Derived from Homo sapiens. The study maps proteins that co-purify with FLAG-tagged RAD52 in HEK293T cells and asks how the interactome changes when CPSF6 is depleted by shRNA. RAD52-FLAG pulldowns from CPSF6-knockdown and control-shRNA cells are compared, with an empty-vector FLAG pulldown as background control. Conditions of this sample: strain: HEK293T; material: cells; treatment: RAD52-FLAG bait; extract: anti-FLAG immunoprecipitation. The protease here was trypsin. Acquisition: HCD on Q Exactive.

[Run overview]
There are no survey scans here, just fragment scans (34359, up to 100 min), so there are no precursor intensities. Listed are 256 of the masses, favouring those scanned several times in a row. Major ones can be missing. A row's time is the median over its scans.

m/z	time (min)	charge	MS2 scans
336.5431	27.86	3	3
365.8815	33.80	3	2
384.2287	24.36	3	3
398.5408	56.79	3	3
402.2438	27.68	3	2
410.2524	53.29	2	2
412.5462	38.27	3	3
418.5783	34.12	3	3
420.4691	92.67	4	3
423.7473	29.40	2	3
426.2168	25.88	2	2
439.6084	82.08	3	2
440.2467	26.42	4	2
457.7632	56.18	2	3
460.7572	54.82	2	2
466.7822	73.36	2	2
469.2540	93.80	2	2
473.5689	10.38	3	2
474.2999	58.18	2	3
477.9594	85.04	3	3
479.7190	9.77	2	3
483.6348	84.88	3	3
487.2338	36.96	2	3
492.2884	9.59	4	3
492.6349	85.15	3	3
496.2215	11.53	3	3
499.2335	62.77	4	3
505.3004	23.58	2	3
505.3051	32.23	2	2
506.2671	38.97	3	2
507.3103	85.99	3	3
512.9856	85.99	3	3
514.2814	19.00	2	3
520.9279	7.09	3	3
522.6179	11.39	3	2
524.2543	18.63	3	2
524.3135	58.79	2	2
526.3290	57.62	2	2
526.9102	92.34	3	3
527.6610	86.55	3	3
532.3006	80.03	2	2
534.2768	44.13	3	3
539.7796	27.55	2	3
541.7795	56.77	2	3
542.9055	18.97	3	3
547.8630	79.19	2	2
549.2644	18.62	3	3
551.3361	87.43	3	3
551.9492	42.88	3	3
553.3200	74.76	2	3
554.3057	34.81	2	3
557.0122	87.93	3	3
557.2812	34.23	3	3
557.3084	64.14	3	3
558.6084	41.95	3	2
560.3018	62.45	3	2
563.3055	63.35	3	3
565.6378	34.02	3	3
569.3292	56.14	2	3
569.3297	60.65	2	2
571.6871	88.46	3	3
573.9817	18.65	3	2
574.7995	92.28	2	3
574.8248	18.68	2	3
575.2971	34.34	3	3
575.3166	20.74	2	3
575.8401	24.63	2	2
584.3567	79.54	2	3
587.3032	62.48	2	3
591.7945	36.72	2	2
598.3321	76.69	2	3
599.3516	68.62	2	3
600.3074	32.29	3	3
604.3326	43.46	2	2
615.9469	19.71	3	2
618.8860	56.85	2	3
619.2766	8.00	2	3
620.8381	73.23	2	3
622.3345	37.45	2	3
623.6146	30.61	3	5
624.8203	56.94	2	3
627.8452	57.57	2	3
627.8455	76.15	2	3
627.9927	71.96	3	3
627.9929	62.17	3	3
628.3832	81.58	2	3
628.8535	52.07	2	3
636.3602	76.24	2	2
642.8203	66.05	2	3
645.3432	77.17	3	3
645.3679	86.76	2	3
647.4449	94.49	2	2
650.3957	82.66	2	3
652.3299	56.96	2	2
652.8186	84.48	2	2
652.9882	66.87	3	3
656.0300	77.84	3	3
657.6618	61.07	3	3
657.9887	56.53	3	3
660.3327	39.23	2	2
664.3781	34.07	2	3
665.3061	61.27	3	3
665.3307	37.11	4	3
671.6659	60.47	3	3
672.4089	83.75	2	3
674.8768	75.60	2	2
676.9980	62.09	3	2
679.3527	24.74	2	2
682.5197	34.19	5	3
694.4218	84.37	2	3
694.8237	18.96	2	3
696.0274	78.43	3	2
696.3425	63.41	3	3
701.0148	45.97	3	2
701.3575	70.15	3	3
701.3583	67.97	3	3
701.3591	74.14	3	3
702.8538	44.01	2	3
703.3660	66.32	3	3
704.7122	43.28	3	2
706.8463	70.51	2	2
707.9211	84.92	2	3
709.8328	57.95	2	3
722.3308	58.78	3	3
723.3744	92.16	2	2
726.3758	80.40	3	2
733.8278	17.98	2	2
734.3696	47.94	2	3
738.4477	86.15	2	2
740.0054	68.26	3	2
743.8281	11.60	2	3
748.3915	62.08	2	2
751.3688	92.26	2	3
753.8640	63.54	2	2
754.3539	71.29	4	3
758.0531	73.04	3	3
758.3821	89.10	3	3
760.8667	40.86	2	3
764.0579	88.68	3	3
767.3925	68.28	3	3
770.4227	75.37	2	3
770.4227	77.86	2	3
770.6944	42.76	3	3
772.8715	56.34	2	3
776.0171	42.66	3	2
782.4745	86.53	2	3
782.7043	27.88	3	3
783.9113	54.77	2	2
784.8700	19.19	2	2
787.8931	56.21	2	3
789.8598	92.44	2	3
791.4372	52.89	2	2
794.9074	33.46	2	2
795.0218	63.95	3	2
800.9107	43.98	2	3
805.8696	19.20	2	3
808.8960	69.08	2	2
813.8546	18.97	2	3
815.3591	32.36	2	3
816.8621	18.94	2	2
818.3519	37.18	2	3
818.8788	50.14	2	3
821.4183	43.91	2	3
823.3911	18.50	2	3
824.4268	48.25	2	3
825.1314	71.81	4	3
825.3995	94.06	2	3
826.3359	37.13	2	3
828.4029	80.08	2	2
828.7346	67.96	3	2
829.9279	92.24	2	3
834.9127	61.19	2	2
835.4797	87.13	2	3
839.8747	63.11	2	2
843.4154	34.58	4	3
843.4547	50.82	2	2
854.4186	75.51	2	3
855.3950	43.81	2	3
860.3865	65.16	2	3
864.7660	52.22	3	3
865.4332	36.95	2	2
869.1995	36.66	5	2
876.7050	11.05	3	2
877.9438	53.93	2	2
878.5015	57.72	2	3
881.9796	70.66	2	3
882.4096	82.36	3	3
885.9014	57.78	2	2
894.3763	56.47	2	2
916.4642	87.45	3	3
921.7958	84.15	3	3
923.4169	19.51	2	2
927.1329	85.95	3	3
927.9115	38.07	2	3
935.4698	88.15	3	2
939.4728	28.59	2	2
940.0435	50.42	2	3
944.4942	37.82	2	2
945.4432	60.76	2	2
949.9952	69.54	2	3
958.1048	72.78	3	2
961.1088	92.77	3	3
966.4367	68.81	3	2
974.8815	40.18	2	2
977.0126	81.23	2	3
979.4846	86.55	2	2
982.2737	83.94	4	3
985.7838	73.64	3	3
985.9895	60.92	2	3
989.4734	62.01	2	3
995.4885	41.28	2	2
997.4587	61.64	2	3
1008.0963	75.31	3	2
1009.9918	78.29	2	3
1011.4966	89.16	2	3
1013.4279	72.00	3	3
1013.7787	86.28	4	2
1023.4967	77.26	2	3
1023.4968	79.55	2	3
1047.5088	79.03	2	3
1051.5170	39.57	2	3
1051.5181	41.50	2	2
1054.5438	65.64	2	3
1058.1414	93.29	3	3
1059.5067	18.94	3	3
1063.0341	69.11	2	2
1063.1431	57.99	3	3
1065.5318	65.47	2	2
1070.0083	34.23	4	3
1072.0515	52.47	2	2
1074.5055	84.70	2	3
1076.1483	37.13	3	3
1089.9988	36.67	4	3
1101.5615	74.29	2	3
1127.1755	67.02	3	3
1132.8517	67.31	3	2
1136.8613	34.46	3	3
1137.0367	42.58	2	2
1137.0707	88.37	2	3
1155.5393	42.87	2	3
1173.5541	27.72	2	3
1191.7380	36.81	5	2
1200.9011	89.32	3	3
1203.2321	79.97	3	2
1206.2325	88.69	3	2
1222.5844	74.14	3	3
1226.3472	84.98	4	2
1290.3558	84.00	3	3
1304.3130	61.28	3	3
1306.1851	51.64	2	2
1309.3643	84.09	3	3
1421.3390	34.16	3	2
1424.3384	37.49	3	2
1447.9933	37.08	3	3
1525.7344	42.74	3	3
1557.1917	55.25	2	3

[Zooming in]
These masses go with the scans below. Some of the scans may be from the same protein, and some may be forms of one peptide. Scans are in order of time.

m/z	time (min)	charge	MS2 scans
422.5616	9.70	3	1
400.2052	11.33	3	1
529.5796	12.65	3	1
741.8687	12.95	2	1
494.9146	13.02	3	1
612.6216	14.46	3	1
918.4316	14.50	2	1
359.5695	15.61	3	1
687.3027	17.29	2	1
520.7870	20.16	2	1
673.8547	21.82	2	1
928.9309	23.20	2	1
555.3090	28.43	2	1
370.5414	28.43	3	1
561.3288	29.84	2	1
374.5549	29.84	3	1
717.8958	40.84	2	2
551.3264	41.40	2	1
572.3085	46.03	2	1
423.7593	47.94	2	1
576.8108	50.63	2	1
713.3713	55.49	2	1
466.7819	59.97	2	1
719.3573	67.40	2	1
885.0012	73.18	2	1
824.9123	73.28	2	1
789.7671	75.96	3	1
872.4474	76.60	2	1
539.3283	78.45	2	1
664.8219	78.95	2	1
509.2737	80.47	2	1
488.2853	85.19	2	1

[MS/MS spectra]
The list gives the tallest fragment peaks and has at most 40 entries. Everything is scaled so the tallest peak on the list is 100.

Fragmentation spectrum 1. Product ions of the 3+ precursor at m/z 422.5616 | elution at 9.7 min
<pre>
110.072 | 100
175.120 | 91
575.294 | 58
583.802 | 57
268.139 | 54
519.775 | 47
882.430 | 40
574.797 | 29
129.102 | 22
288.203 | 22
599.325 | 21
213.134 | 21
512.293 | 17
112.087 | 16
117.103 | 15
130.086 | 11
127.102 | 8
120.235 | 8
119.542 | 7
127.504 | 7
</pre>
Peptide call: VQRPGESSHLR [99%]
Peaks accounted for: 175.120 = y1 | 288.203 = y2 | 213.134 = y3(2+) | 512.293 = y4 | 599.325 = y5 | 519.775 = y9(2+) | 583.802 = y10(2+) | 574.797 = y10-H2O(2+) | 575.294 = y10-NH3(2+) | 110.072 = Imm-H | 112.087 = Imm-R-NH3

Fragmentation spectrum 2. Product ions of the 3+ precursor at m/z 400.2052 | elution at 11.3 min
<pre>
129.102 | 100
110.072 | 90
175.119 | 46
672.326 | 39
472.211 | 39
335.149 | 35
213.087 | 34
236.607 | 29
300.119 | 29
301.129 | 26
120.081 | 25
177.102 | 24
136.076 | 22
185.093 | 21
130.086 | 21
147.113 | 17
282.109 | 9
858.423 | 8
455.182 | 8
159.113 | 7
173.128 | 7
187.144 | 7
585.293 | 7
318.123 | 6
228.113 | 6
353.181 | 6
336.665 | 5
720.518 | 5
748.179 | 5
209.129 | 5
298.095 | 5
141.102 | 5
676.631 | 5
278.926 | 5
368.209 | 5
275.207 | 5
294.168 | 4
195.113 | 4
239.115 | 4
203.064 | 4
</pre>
Peptide call: KPDSVSLHC(+57.02)R [99%]
Peaks accounted for: 175.119 = y1 | 335.149 = y2 | 472.211 = y3 | 236.607 = y3(2+) | 585.293 = y4 | 672.326 = y5 | 336.665 = y5(2+) | 858.423 = y7 | 318.123 = y2-NH3 | 455.182 = y3-NH3 | 209.129 = b2-NH3 | 185.093 = int PD-CO | 203.064 = int DS | 213.087 = int PD | 282.109 = int PDS-H2O | 298.095 = int HC(+57.02) | 300.119 = int PDS | 110.072 = Imm-H

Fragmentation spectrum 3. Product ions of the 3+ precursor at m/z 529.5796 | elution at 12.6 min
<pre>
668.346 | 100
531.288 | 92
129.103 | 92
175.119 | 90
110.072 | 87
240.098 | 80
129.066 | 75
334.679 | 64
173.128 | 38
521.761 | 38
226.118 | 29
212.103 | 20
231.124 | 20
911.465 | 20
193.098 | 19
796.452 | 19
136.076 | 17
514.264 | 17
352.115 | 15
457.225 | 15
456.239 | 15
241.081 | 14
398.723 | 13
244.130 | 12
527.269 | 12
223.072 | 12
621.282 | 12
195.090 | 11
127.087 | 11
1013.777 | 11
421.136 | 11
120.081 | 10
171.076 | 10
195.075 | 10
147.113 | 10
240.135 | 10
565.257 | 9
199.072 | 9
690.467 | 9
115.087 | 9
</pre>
Peptide call: EQESAMDKHNLER [99%]
Peaks accounted for: 175.119 = y1 | 531.288 = y4 | 668.346 = y5 | 334.679 = y5(2+) | 796.452 = y6 | 398.723 = y6(2+) | 911.465 = y7 | 456.239 = y7(2+) | 521.761 = y8(2+) | 514.264 = y4-NH3 | 240.098 = b2-H2O | 241.081 = b2-NH3 | 244.130 = int DK | 110.072 = Imm-H

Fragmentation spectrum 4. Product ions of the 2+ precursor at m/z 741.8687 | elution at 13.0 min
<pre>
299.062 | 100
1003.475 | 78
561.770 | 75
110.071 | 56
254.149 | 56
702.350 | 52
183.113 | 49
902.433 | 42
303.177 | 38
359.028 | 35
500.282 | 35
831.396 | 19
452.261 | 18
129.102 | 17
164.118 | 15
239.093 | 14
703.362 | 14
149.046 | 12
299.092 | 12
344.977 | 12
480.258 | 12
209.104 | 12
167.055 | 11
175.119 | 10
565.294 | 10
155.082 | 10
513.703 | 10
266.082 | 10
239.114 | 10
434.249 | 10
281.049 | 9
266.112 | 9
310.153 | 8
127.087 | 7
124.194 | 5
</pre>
Peptide call: VTAAHTAEAQAEAGR [90%]
Peaks accounted for: 175.119 = y1 | 303.177 = y3 | 702.350 = y7 | 831.396 = y8 | 902.433 = y9 | 1003.475 = y10 | 480.258 = b5 | 561.770 = y11-H2O(2+) | 183.113 = b2-H2O | 254.149 = b3-H2O | 452.261 = a5 | 209.104 = int AH | 239.114 = int HT | 310.153 = int AHT | 110.071 = Imm-H

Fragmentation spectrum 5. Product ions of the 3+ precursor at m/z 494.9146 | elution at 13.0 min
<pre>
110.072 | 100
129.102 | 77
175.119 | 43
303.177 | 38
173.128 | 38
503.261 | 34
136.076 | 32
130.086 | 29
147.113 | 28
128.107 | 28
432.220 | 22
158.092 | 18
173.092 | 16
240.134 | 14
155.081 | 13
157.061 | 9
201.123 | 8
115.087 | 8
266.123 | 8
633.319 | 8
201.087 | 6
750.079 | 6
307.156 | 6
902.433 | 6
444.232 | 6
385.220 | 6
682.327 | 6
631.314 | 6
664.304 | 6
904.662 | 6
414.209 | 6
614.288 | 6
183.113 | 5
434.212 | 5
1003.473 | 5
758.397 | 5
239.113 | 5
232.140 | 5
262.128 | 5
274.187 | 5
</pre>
Same neutral mass as scan 4, in a different charge state and at about the same time. Shared peaks include that scan's y1, y3, y9 and y10.
Peptide call: VTAAHTAEAQAEAGR [99%]
Peaks accounted for: 175.119 = y1 | 232.140 = y2 | 303.177 = y3 | 432.220 = y4 | 503.261 = y5 | 631.314 = y6 | 902.433 = y9 | 1003.473 = y10 | 201.123 = b2 | 158.092 = y1-NH3 | 414.209 = y4-H2O | 614.288 = y6-NH3 | 307.156 = y6-H2O(2+) | 183.113 = b2-H2O | 173.128 = a2 | 155.081 = int TA-H2O | 173.092 = int TA | 201.087 = int AE | 239.113 = int HT | 110.072 = Imm-H

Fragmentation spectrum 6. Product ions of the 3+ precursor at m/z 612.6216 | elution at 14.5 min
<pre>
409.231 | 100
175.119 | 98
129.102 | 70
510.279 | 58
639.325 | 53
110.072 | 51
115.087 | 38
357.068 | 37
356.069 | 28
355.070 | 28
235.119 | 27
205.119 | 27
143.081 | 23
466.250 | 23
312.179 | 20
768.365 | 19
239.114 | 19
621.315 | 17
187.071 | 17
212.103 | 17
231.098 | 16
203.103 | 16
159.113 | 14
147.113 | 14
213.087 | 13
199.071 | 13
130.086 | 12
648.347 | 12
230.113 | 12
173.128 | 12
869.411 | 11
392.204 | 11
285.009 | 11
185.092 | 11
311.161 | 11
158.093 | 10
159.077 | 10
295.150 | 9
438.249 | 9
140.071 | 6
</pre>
Peptide call: AASVHTVGEDTEETPHR [99%]
Peaks accounted for: 175.119 = y1 | 312.179 = y2 | 409.231 = y3 | 205.119 = y3(2+) | 510.279 = y4 | 639.325 = y5 | 768.365 = y6 | 869.411 = y7 | 143.081 = b2 | 230.113 = b3 | 158.093 = y1-NH3 | 295.150 = y2-NH3 | 392.204 = y3-NH3 | 621.315 = y5-H2O | 311.161 = y5-H2O(2+) | 212.103 = b3-H2O | 648.347 = b7-H2O | 115.087 = a2 | 159.077 = int AS | 187.071 = int GE | 203.103 = int TE-CO | 213.087 = int TE-H2O | 231.098 = int TE | 235.119 = int PH | 239.114 = int HT | 110.072 = Imm-H

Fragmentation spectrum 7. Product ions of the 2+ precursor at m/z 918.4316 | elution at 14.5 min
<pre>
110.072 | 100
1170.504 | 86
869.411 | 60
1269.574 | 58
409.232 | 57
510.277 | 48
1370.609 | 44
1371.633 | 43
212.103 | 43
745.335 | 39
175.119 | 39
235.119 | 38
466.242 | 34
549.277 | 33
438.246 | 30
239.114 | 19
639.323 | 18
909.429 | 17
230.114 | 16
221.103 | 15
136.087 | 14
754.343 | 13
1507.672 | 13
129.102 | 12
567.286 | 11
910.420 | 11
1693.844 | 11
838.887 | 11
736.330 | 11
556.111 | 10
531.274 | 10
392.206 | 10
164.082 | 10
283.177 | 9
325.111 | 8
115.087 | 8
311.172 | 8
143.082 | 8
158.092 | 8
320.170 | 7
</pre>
Same neutral mass as scan 6, in a different charge state and at about the same time. Shared peaks include that scan's b2, b3, y1, y3, y4, y5 and y7.
Peptide call: AASVHTVGEDTEETPHR [99%]
Peaks accounted for: 175.119 = y1 | 409.232 = y3 | 510.277 = y4 | 639.323 = y5 | 869.411 = y7 | 1170.504 = y10 | 1269.574 = y11 | 1370.609 = y12 | 1507.672 = y13 | 754.343 = y13(2+) | 143.082 = b2 | 230.114 = b3 | 466.242 = b5 | 567.286 = b6 | 158.092 = y1-NH3 | 392.206 = y3-NH3 | 745.335 = y13-H2O(2+) | 838.887 = y15-NH3(2+) | 212.103 = b3-H2O | 311.172 = b4-H2O | 549.277 = b6-H2O | 115.087 = a2 | 438.246 = a5 | 909.429 = parent-H2O(2+) | 221.103 = int HT-H2O | 235.119 = int PH | 239.114 = int HT | 110.072 = Imm-H

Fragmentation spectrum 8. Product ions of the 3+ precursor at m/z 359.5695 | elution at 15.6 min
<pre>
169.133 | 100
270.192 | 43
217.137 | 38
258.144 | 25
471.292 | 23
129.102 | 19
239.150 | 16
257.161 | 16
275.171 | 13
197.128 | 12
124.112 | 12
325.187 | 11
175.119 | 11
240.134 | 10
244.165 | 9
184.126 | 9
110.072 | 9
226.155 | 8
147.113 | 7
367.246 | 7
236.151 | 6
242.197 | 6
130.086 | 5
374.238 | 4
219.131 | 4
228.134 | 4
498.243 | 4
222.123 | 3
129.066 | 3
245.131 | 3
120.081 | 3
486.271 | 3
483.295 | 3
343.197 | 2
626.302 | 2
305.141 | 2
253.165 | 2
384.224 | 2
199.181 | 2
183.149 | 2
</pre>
Peptide call: RLPPIQKPK [95%]
Peaks accounted for: 147.113 = y1 | 244.165 = y2 | 270.192 = b2 | 367.246 = b3 | 184.126 = b3(2+) | 129.102 = y1-H2O | 130.086 = y1-NH3 | 226.155 = y2-H2O | 483.295 = y4-NH3 | 253.165 = b2-NH3 | 175.119 = b3-H2O(2+) | 242.197 = a2

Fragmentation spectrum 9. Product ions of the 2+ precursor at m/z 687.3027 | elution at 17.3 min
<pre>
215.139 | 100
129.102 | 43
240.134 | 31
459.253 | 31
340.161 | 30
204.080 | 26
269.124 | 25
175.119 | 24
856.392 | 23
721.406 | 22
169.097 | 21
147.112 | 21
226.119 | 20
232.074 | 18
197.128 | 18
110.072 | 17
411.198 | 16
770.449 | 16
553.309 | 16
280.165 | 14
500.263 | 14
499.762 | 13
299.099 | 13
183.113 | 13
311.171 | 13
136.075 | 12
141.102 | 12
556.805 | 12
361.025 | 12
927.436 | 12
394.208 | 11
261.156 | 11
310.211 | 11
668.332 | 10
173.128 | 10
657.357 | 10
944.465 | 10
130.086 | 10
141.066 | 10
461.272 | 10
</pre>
Peptide call: C(+57.02)ASQAGMTAYGTR [90%]
Peaks accounted for: 175.119 = y1 | 668.332 = y6 | 856.392 = y8 | 927.436 = y9 | 232.074 = b2 | 204.080 = a2 | 136.075 = Imm-Y

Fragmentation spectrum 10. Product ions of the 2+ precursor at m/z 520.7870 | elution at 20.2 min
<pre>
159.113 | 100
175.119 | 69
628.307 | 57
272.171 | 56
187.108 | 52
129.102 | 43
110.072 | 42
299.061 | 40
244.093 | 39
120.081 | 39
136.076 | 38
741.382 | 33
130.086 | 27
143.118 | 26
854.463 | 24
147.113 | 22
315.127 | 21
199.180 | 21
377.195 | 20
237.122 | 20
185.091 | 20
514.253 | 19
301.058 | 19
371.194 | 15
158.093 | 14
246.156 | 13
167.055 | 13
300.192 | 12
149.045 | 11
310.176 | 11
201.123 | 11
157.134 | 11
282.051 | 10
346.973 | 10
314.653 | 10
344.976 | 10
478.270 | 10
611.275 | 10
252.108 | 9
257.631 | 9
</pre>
Peptide call: SVILNHMAR [99%]
Peaks accounted for: 175.119 = y1 | 246.156 = y2 | 377.195 = y3 | 514.253 = y4 | 257.631 = y4(2+) | 314.653 = y5(2+) | 741.382 = y6 | 371.194 = y6(2+) | 854.463 = y7 | 187.108 = b2 | 300.192 = b3 | 158.093 = y1-NH3 | 611.275 = y5-NH3 | 159.113 = a2 | 252.108 = int NH | 110.072 = Imm-H

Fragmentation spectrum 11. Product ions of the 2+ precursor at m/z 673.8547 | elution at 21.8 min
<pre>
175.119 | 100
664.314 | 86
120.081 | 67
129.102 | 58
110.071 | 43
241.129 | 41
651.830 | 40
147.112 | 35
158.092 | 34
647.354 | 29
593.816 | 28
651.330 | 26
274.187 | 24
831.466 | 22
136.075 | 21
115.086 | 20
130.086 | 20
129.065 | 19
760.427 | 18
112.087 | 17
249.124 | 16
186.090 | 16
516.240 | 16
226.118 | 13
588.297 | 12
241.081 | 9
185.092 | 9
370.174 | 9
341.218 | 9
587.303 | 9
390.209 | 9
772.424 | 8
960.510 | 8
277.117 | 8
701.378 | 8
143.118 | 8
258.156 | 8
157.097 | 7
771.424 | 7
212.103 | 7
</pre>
Peptide call: TREEALSGLAGSR [99%]
Peaks accounted for: 175.119 = y1 | 390.209 = y4 | 760.427 = y8 | 831.466 = y9 | 960.510 = y10 | 258.156 = b2 | 516.240 = b4 | 158.092 = y1-NH3 | 241.129 = b2-NH3 | 370.174 = b3-NH3 | 112.087 = Imm-R-NH3

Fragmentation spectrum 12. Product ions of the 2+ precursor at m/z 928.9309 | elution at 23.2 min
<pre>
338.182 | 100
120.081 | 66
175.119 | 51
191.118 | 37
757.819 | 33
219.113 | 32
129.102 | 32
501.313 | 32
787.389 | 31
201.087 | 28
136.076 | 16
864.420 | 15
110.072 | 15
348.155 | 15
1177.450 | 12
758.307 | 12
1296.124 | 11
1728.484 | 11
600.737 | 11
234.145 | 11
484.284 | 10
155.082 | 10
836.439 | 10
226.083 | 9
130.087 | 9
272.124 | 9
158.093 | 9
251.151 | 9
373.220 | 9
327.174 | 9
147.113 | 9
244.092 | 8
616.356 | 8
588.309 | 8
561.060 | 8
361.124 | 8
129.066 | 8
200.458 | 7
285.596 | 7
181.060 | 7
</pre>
Peptide call: FAEAEC(+57.02)LAESHQHLSK [90%]
Peaks accounted for: 147.113 = y1 | 234.145 = y2 | 484.284 = y4 | 836.439 = y7 | 219.113 = b2 | 348.155 = b3 | 129.102 = y1-H2O | 130.087 = y1-NH3 | 191.118 = a2 | 272.124 = int AEA | 338.182 = int HLS | 110.072 = Imm-H | 120.081 = Imm-F

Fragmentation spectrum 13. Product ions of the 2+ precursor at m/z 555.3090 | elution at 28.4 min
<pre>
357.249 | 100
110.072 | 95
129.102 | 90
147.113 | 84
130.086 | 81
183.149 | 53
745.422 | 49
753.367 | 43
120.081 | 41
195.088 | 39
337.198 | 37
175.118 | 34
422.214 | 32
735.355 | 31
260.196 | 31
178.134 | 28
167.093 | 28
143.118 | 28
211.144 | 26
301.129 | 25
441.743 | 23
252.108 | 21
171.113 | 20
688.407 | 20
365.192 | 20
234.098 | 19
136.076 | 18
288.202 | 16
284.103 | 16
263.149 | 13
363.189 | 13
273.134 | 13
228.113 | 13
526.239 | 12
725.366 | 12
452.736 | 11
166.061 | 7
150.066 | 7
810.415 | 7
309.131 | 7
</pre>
Peptide call: LGGHGPSFPLK [99%]
Peaks accounted for: 147.113 = y1 | 260.196 = y2 | 357.249 = y3 | 688.407 = y6 | 745.422 = y7 | 441.743 = y8(2+) | 171.113 = b2 | 365.192 = b4 | 422.214 = b5 | 753.367 = b8 | 129.102 = y1-H2O | 130.086 = y1-NH3 | 735.355 = b8-H2O | 143.118 = a2 | 337.198 = a4 | 725.366 = a8 | 167.093 = int GH-CO | 183.149 = int PL-CO | 195.088 = int GH | 211.144 = int PL | 252.108 = int GGH | 309.131 = int GGHG | 110.072 = Imm-H | 120.081 = Imm-F

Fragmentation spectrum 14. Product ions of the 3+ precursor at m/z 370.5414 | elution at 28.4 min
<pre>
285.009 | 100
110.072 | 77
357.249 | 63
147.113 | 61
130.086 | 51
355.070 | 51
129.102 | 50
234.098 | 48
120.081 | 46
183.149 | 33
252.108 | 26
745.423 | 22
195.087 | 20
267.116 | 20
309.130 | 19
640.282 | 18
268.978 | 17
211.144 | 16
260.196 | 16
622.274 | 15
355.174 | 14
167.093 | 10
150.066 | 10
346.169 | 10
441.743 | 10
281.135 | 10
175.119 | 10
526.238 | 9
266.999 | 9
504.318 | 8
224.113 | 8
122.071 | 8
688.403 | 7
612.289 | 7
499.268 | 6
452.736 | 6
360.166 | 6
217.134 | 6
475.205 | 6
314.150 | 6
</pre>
The same neutral mass as scan 13, at another charge and at about the same time. Recurring here: that scan's y1, y2, y3, y6, y7 and y8(2+).
Peptide call: LGGHGPSFPLK [99%]
Peaks accounted for: 147.113 = y1 | 260.196 = y2 | 357.249 = y3 | 504.318 = y4 | 688.403 = y6 | 745.423 = y7 | 441.743 = y8(2+) | 129.102 = y1-H2O | 130.086 = y1-NH3 | 252.108 = int GGH | 309.130 = int GGHG | 110.072 = Imm-H | 120.081 = Imm-F

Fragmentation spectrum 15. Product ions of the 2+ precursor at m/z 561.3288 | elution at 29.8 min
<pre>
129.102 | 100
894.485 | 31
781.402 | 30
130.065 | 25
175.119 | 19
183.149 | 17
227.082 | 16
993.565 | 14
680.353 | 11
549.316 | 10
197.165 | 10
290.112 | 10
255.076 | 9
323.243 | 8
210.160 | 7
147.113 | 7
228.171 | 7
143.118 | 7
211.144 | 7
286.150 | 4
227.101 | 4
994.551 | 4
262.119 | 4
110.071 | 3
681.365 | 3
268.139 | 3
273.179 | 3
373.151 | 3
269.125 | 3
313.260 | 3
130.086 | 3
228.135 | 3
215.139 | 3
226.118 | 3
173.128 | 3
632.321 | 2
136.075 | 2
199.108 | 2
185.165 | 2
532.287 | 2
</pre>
Peptide call: KVITMFVQR [99%]
Peaks accounted for: 175.119 = y1 | 549.316 = y4 | 680.353 = y5 | 781.402 = y6 | 894.485 = y7 | 228.171 = b2 | 286.150 = y2-NH3 | 532.287 = y4-NH3 | 210.160 = b2-H2O | 211.144 = b2-NH3 | 323.243 = b3-H2O | 313.260 = a3

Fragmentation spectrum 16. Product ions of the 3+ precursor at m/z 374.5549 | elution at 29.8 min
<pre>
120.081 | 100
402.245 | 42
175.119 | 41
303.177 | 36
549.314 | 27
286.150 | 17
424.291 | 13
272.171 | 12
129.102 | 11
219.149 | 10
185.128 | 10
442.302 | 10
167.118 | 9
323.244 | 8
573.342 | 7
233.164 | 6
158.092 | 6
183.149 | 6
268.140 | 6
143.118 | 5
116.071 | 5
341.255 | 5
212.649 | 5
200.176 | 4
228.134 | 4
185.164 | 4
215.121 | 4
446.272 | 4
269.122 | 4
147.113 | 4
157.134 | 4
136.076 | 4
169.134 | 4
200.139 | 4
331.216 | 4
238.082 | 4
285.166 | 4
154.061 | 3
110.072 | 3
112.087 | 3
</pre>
Peptide call: KVITMFVQR [99%]
Peaks accounted for: 175.119 = y1 | 303.177 = y2 | 402.245 = y3 | 549.314 = y4 | 341.255 = b3 | 442.302 = b4 | 573.342 = b5 | 158.092 = y1-NH3 | 285.166 = y2-H2O | 286.150 = y2-NH3 | 323.244 = b3-H2O | 424.291 = b4-H2O | 212.649 = b4-H2O(2+) | 200.176 = a2 | 200.139 = int VQ-CO | 228.134 = int VQ | 112.087 = Imm-R-NH3 | 120.081 = Imm-F

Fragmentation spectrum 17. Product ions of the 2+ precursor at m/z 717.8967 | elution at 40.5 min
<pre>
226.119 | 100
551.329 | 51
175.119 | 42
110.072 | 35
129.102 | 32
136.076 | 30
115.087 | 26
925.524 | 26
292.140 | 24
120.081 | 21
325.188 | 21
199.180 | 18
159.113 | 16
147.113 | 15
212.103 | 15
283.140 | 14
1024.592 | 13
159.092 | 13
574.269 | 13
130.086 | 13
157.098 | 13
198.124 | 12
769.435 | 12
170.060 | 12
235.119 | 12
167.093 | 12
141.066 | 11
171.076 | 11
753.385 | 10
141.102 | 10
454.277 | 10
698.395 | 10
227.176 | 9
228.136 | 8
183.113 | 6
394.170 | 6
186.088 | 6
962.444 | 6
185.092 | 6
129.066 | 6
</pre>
Peptide call: ANPQVGVAFPH(+57.02)IK [75%]; else other [25%]
Peaks accounted for: 147.113 = y1 | 454.277 = y3 | 551.329 = y4 | 698.395 = y5 | 769.435 = y6 | 925.524 = y8 | 1024.592 = y9 | 186.088 = b2 | 283.140 = b3 | 129.102 = y1-H2O | 130.086 = y1-NH3 | 394.170 = b4-NH3 | 228.136 = int GVA | 325.188 = int PQV | 110.072 = Imm-H | 120.081 = Imm-F

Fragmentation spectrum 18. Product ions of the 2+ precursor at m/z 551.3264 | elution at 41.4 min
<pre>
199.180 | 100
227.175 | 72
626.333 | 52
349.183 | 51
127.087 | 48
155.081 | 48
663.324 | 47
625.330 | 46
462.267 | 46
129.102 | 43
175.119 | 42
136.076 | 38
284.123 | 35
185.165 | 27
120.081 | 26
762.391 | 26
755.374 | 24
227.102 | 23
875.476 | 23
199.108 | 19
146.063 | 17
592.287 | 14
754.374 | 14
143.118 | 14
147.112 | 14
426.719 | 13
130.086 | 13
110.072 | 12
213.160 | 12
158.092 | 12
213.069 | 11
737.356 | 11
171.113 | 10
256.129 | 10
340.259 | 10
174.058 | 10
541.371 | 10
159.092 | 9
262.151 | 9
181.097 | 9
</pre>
Peptide call: LIIVASQAMR [99%]
Peaks accounted for: 175.119 = y1 | 592.287 = y5 | 663.324 = y6 | 762.391 = y7 | 875.476 = y8 | 227.175 = b2 | 340.259 = b3 | 158.092 = y1-NH3 | 199.180 = a2

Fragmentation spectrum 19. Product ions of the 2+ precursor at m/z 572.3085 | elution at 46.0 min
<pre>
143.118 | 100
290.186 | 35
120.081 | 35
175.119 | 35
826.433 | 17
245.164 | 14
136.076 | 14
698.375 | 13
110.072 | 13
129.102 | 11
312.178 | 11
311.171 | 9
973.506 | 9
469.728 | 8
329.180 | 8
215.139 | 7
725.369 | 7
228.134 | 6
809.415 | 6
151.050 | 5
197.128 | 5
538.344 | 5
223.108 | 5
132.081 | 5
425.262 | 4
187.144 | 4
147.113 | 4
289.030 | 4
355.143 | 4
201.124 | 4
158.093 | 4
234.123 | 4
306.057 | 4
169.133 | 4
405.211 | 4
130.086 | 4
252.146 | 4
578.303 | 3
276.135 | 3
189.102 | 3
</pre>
Peptide call: (+57.02)-LFQC(+57.02)LLHR [90%]
Peaks accounted for: 175.119 = y1 | 312.178 = y2 | 425.262 = y3 | 538.344 = y4 | 698.375 = y5 | 826.433 = y6 | 973.506 = y7 | 158.093 = y1-NH3 | 809.415 = y6-NH3 | 405.211 = y6-NH3(2+) | 143.118 = a1 | 290.186 = a2 | 276.135 = int FQ | 110.072 = Imm-H | 120.081 = Imm-F

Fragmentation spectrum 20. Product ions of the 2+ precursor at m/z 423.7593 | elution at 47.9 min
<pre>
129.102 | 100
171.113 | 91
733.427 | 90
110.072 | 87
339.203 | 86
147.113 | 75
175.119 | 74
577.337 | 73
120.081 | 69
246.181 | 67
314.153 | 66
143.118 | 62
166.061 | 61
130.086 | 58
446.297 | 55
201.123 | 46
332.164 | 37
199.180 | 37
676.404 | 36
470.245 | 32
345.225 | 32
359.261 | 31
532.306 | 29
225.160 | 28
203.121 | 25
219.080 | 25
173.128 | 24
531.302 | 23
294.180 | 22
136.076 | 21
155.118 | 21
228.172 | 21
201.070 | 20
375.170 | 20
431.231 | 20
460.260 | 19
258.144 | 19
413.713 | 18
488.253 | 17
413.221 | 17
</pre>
Peptide call: IGVMSLVK [99%]
Peaks accounted for: 147.113 = y1 | 246.181 = y2 | 359.261 = y3 | 446.297 = y4 | 577.337 = y5 | 676.404 = y6 | 733.427 = y7 | 171.113 = b2 | 488.253 = b5 | 129.102 = y1-H2O | 130.086 = y1-NH3 | 228.172 = y2-H2O | 470.245 = b5-H2O | 143.118 = a2 | 460.260 = a5 | 314.153 = int MSL-H2O | 332.164 = int MSL | 375.170 = int GVMS | 431.231 = int VMSL

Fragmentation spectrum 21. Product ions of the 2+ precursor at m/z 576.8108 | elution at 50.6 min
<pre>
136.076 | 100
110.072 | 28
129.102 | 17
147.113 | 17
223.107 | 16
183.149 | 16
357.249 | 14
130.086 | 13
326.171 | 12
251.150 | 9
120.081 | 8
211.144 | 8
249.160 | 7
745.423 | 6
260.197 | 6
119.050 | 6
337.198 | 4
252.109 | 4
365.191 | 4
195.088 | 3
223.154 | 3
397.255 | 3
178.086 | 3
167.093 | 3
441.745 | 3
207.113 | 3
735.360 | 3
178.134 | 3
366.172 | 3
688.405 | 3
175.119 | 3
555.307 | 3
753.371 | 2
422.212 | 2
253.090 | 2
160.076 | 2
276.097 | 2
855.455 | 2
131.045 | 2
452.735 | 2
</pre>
Compared with scan 13, this peptide measures about 43.00 Da heavier. Recurring here: scan 13's y1, y2, y3, y6, y7 and y8(2+).
Peptide call: (+43.01)-LGGHGPSFPLK [90%]
Peaks accounted for: 147.113 = y1 | 260.197 = y2 | 357.249 = y3 | 688.405 = y6 | 745.423 = y7 | 441.745 = y8(2+) | 130.086 = y1-NH3 | 129.102 = a1 | 252.109 = int GGH | 110.072 = Imm-H | 120.081 = Imm-F

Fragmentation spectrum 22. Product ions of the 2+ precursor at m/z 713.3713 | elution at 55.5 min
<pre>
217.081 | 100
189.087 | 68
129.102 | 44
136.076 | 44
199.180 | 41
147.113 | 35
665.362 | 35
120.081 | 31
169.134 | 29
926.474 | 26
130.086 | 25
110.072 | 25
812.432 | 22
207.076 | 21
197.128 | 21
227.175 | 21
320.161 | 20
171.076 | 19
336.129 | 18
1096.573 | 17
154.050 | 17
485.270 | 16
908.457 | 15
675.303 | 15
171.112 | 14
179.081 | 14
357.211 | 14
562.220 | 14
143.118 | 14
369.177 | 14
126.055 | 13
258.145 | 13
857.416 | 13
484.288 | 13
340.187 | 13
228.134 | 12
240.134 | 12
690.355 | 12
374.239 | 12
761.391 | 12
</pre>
Peptide call: SELGLNFYQQVK [99%]
Peaks accounted for: 147.113 = y1 | 374.239 = y3 | 665.362 = y5 | 812.432 = y6 | 926.474 = y7 | 1096.573 = y9 | 217.081 = b2 | 129.102 = y1-H2O | 130.086 = y1-NH3 | 357.211 = y3-NH3 | 484.288 = y4-H2O | 485.270 = y4-NH3 | 369.177 = b4-H2O | 189.087 = a2 | 143.118 = int LG-CO | 171.112 = int LG | 228.134 = int LN | 120.081 = Imm-F | 136.076 = Imm-Y

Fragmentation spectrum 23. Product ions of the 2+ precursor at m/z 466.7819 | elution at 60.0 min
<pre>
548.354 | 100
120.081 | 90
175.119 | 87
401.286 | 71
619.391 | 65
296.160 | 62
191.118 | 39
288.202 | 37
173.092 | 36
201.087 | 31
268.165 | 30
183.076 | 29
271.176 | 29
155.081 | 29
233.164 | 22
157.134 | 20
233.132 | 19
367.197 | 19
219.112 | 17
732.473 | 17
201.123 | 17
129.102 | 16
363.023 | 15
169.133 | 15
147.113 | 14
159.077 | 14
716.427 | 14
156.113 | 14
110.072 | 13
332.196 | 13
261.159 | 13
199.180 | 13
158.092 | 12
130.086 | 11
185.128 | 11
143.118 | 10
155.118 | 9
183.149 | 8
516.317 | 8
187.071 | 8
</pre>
Peptide call: EALAFIIR [99%]
Peaks accounted for: 175.119 = y1 | 288.202 = y2 | 401.286 = y3 | 548.354 = y4 | 619.391 = y5 | 732.473 = y6 | 201.087 = b2 | 158.092 = y1-NH3 | 271.176 = y2-NH3 | 183.076 = b2-H2O | 296.160 = b3-H2O | 367.197 = b4-H2O | 173.092 = a2 | 157.134 = int AL-CO | 185.128 = int AL | 191.118 = int AF-CO | 219.112 = int AF | 233.164 = int FI-CO | 261.159 = int FI | 332.196 = int LAF | 120.081 = Imm-F

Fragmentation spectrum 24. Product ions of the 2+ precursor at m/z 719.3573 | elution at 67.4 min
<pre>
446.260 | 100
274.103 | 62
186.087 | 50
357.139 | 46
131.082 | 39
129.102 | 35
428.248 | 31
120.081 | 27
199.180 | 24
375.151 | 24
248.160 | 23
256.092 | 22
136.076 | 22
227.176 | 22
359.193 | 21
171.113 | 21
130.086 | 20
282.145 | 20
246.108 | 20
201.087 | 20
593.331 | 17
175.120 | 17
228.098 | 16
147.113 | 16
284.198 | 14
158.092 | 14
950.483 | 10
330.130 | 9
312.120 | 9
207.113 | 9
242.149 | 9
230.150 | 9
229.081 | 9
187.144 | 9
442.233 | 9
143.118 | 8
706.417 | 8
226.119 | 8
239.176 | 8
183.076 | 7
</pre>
Peptide call: (+57.02)-TDTLEDLFPTTK [70%]; else other [30%]
Peaks accounted for: 147.113 = y1 | 248.160 = y2 | 446.260 = y4 | 593.331 = y5 | 706.417 = y6 | 950.483 = y8 | 274.103 = b2 | 375.151 = b3 | 129.102 = y1-H2O | 130.086 = y1-NH3 | 230.150 = y2-H2O | 428.248 = y4-H2O | 256.092 = b2-H2O | 357.139 = b3-H2O | 131.082 = a1 | 246.108 = a2 | 120.081 = Imm-F

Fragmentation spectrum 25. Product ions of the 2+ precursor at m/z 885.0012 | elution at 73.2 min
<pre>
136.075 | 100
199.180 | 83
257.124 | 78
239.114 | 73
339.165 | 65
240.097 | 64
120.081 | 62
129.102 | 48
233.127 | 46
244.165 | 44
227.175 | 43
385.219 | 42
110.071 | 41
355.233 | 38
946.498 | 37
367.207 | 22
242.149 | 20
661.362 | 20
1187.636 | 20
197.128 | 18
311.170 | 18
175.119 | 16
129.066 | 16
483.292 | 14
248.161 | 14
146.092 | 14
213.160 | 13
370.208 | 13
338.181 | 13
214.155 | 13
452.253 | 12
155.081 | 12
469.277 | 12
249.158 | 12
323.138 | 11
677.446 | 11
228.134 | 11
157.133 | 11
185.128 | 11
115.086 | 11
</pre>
Peptide call: IIQQVLQGLDYLHTK [99%]
Peaks accounted for: 248.161 = y2 | 385.219 = y3 | 661.362 = y5 | 946.498 = y8 | 1187.636 = y10 | 227.175 = b2 | 355.233 = b3 | 483.292 = b4 | 129.102 = y1-H2O | 367.207 = y3-H2O | 199.180 = a2 | 370.208 = int IQQ | 469.277 = int IQQV | 110.071 = Imm-H | 136.075 = Imm-Y

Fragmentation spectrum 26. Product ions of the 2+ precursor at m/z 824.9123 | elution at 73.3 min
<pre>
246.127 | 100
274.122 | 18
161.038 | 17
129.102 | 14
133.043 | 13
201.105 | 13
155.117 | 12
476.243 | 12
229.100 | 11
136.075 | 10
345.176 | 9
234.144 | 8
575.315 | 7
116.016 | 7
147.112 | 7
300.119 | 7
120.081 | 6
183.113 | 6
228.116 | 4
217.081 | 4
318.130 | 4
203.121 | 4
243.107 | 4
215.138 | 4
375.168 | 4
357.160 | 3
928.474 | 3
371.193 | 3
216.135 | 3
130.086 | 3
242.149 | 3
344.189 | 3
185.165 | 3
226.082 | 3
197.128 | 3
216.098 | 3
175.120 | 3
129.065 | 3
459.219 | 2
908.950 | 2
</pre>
Peptide call: C(+57.02)ITDTLQELVNQSK [90%]
Peaks accounted for: 147.112 = y1 | 234.144 = y2 | 476.243 = y4 | 575.315 = y5 | 274.122 = b2 | 375.168 = b3 | 129.102 = y1-H2O | 130.086 = y1-NH3 | 216.135 = y2-H2O | 344.189 = y3-H2O | 345.176 = y3-NH3 | 459.219 = y4-NH3 | 928.474 = y8-NH3 | 357.160 = b3-H2O | 133.043 = a1 | 246.127 = a2 | 197.128 = int IT-H2O | 215.138 = int IT | 216.098 = int QS | 217.081 = int TD | 242.149 = int LQ | 243.107 = int NQ | 300.119 = int TDT-H2O | 318.130 = int TDT | 371.193 = int LQE

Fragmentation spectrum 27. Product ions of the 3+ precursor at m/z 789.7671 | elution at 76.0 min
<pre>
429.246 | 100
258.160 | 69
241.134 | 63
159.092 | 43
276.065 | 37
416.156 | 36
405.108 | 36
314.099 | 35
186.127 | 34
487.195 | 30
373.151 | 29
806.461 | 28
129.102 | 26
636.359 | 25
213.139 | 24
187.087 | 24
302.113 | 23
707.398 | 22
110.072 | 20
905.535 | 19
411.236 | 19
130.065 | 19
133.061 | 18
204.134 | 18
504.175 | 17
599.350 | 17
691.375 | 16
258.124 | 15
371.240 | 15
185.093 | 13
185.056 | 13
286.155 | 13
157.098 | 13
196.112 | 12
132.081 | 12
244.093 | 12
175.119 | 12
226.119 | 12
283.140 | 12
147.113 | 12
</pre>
Peptide call: WVPSLNEVPLHYLKPNSFVK [60%]; else other [40%]
Peaks accounted for: 147.113 = y1 | 691.375 = y6 | 286.155 = b2 | 129.102 = y1-H2O | 258.160 = a2 | 110.072 = Imm-H | 159.092 = Imm-W

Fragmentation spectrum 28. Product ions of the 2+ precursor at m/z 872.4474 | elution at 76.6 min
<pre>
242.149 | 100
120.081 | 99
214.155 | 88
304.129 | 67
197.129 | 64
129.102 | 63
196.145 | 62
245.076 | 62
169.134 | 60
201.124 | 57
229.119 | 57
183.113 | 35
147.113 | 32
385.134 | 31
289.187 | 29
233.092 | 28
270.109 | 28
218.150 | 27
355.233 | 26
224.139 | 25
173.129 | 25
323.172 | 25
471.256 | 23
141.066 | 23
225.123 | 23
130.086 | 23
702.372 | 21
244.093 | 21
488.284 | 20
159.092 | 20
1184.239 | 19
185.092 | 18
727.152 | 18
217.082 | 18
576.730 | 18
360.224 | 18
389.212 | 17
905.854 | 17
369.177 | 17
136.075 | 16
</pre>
Peptide call: LDEGTVQWIVDQAAAK [90%]
Peaks accounted for: 147.113 = y1 | 218.150 = y2 | 289.187 = y3 | 360.224 = y4 | 488.284 = y5 | 702.372 = y7 | 229.119 = b2 | 129.102 = y1-H2O | 130.086 = y1-NH3 | 471.256 = y5-NH3 | 201.124 = a2 | 159.092 = Imm-W

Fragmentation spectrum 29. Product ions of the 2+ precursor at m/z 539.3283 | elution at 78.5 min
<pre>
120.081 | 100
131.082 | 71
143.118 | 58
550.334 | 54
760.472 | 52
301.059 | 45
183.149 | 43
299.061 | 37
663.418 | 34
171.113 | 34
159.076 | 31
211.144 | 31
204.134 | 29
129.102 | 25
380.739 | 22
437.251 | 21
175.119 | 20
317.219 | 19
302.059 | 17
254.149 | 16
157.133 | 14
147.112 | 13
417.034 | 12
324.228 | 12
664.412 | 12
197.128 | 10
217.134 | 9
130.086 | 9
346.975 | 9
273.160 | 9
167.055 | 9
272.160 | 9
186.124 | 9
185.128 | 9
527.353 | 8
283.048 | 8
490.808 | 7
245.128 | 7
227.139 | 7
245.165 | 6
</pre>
Peptide call: AVFPLLYVR [99%]
Peaks accounted for: 175.119 = y1 | 437.251 = y3 | 550.334 = y4 | 663.418 = y5 | 760.472 = y6 | 380.739 = y6(2+) | 171.113 = b2 | 143.118 = a2 | 183.149 = int PL-CO | 211.144 = int PL | 217.134 = int FP-CO | 245.128 = int FP | 324.228 = int PLL | 120.081 = Imm-F

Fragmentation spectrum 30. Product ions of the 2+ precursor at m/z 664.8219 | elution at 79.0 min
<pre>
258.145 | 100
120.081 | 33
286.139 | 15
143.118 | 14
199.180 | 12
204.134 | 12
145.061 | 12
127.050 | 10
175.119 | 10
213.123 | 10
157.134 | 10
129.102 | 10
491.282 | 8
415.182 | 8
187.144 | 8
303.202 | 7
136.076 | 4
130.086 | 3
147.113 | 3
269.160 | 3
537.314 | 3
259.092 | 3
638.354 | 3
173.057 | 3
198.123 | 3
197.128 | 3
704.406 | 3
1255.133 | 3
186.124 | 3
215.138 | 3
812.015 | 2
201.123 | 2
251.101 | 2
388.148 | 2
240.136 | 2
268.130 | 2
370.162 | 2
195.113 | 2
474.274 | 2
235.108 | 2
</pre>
Peptide call: (+57.02)-DLEEFFSTVGK [85%]; else other [15%]
Peaks accounted for: 147.113 = y1 | 204.134 = y2 | 303.202 = y3 | 491.282 = y5 | 638.354 = y6 | 173.057 = b1 | 286.139 = b2 | 415.182 = b3 | 129.102 = y1-H2O | 130.086 = y1-NH3 | 186.124 = y2-H2O | 268.130 = b2-H2O | 145.061 = a1 | 258.145 = a2 | 201.123 = int TV | 235.108 = int FS | 259.092 = int EE | 120.081 = Imm-F

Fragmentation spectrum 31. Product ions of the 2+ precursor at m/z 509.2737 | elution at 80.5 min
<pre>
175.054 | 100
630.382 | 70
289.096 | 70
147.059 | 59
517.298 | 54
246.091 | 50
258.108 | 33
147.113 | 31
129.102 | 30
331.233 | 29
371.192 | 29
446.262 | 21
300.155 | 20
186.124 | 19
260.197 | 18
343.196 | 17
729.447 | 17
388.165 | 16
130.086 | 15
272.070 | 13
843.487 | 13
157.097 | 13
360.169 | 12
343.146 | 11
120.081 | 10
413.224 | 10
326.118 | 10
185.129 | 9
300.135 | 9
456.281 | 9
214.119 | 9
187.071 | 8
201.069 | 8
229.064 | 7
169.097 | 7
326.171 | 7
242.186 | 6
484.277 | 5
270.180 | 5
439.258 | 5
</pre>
Peptide call: (+43.01)-MNVLADALK [85%]; else other [15%]
Peaks accounted for: 147.113 = y1 | 260.197 = y2 | 331.233 = y3 | 446.262 = y4 | 517.298 = y5 | 630.382 = y6 | 729.447 = y7 | 843.487 = y8 | 175.054 = b1 | 289.096 = b2 | 388.165 = b3 | 129.102 = y1-H2O | 130.086 = y1-NH3 | 242.186 = y2-H2O | 272.070 = b2-NH3 | 147.059 = a1 | 360.169 = a3 | 185.129 = int LA | 186.124 = int NV-CO | 187.071 = int AD | 214.119 = int NV | 258.108 = int ADA | 300.155 = int LAD | 371.192 = int LADA

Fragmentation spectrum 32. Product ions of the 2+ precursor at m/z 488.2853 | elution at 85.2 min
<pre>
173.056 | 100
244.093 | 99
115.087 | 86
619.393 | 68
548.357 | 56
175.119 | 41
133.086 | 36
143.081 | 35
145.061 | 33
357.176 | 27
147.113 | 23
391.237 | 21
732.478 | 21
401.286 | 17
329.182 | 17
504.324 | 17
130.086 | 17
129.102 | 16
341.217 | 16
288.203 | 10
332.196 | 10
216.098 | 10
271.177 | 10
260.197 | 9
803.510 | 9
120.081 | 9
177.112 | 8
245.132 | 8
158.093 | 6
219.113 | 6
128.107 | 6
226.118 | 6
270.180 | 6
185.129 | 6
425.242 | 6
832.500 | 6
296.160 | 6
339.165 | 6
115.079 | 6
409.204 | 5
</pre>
Compared with scan 23, the neutral mass is about 43.01 Da heavier. The peaks in common include scan 23's y1, y2, y3, y4, y5 and y6. Moved by the same mass: that scan's b2 to 244.093.
Peptide call: (+43.01)-EALAFIIR [90%]
Peaks accounted for: 175.119 = y1 | 288.203 = y2 | 401.286 = y3 | 548.357 = y4 | 619.393 = y5 | 732.478 = y6 | 803.510 = y7 | 173.056 = b1 | 244.093 = b2 | 357.176 = b3 | 158.093 = y1-NH3 | 271.177 = y2-NH3 | 339.165 = b3-H2O | 145.061 = a1 | 216.098 = a2 | 329.182 = a3 | 185.129 = int AL | 219.113 = int AF | 332.196 = int LAF | 120.081 = Imm-F

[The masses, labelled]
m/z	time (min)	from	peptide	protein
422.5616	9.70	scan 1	VQRPGESSHLR	SBF1
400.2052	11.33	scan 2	KPDSVSLHC(+57.02)R	POP1
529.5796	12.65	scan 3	EQESAMDKHNLER	GTF3C1
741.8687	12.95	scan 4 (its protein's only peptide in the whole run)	VTAAHTAEAQAEAGR	E4F1 (rests on one peptide)
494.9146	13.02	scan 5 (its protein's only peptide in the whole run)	VTAAHTAEAQAEAGR	E4F1 (rests on one peptide)
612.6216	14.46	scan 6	AASVHTVGEDTEETPHR	POP1
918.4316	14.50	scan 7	AASVHTVGEDTEETPHR	POP1
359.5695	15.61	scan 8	RLPPIQKPK	SBF1 (or a close relative)
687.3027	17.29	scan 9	C(+57.02)ASQAGMTAYGTR	CNN3
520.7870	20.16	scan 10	SVILNHMAR	ZNF277
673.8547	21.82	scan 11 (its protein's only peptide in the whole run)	TREEALSGLAGSR	RNF10 (rests on one peptide)
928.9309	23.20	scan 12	FAEAEC(+57.02)LAESHQHLSK	CHD3
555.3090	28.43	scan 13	LGGHGPSFPLK	XRCC5
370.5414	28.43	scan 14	LGGHGPSFPLK	XRCC5
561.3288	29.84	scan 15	KVITMFVQR	XRCC5
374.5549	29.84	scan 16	KVITMFVQR	XRCC5
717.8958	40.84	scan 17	ANPQVGVAFPH(+57.02)IK (uncertain)	XRCC5, if the peptide is right
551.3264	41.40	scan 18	LIIVASQAMR	GTF3C1
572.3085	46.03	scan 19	(+57.02)-LFQC(+57.02)LLHR	XRCC5
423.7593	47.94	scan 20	IGVMSLVK	CHD3
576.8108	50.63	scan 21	(+43.01)-LGGHGPSFPLK	XRCC5
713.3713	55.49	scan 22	SELGLNFYQQVK	ZNF277
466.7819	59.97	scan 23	EALAFIIR	PES1
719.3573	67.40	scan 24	(+57.02)-TDTLEDLFPTTK (uncertain)	XRCC5, if the peptide is right
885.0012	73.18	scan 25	IIQQVLQGLDYLHTK	SRPK1
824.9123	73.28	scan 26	C(+57.02)ITDTLQELVNQSK	NUP155
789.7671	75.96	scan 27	WVPSLNEVPLHYLKPNSFVK (uncertain)	MCMBP, if the peptide is right
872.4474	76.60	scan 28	LDEGTVQWIVDQAAAK	SBF1
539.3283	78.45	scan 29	AVFPLLYVR	METTL13
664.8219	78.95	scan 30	(+57.02)-DLEEFFSTVGK	RBM39
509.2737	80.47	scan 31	(+43.01)-MNVLADALK	RPS15A
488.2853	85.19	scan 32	(+43.01)-EALAFIIR	PES1

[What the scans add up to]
- Scans 1, 8 and 28: 3 peptides of Myotubularin-related protein 5 (SBF1, O95248). These scans cover residues 490-500, 509-524 and 876-884 of its 1868 residues. 1 of the peptides could also come from a close relative.
- Scans 2, 6 and 7: 2 peptides of Ribonucleases P/MRP protein subunit POP1 (POP1, Q99575). These scans cover residues 449-465 and 473-482 of its 1024 residues.
- Scans 3 and 18: 2 peptides of General transcription factor 3C polypeptide 1 (GTF3C1, Q12789). These scans cover residues 149-158 and 1077-1089 of its 2109 residues.
- Scans 10 and 22: 2 peptides of Zinc finger protein 277 (ZNF277, Q9NRM2). These scans cover residues 187-195 and 334-345 of its 450 residues.
- Scans 12 and 20: 2 peptides of Chromodomain-helicase-DNA-binding protein 3 (CHD3, Q12873). These scans cover residues 1492-1499 and 1833-1848 of its 2000 residues.
- Scans 13, 14, 15, 16, 19 and 21: 3 peptides of X-ray repair cross-complementing protein 5 (XRCC5, P13010). These scans cover residues 36-44, 185-195 and 490-497 of its 732 residues. Scans 17 and 24 may belong here too.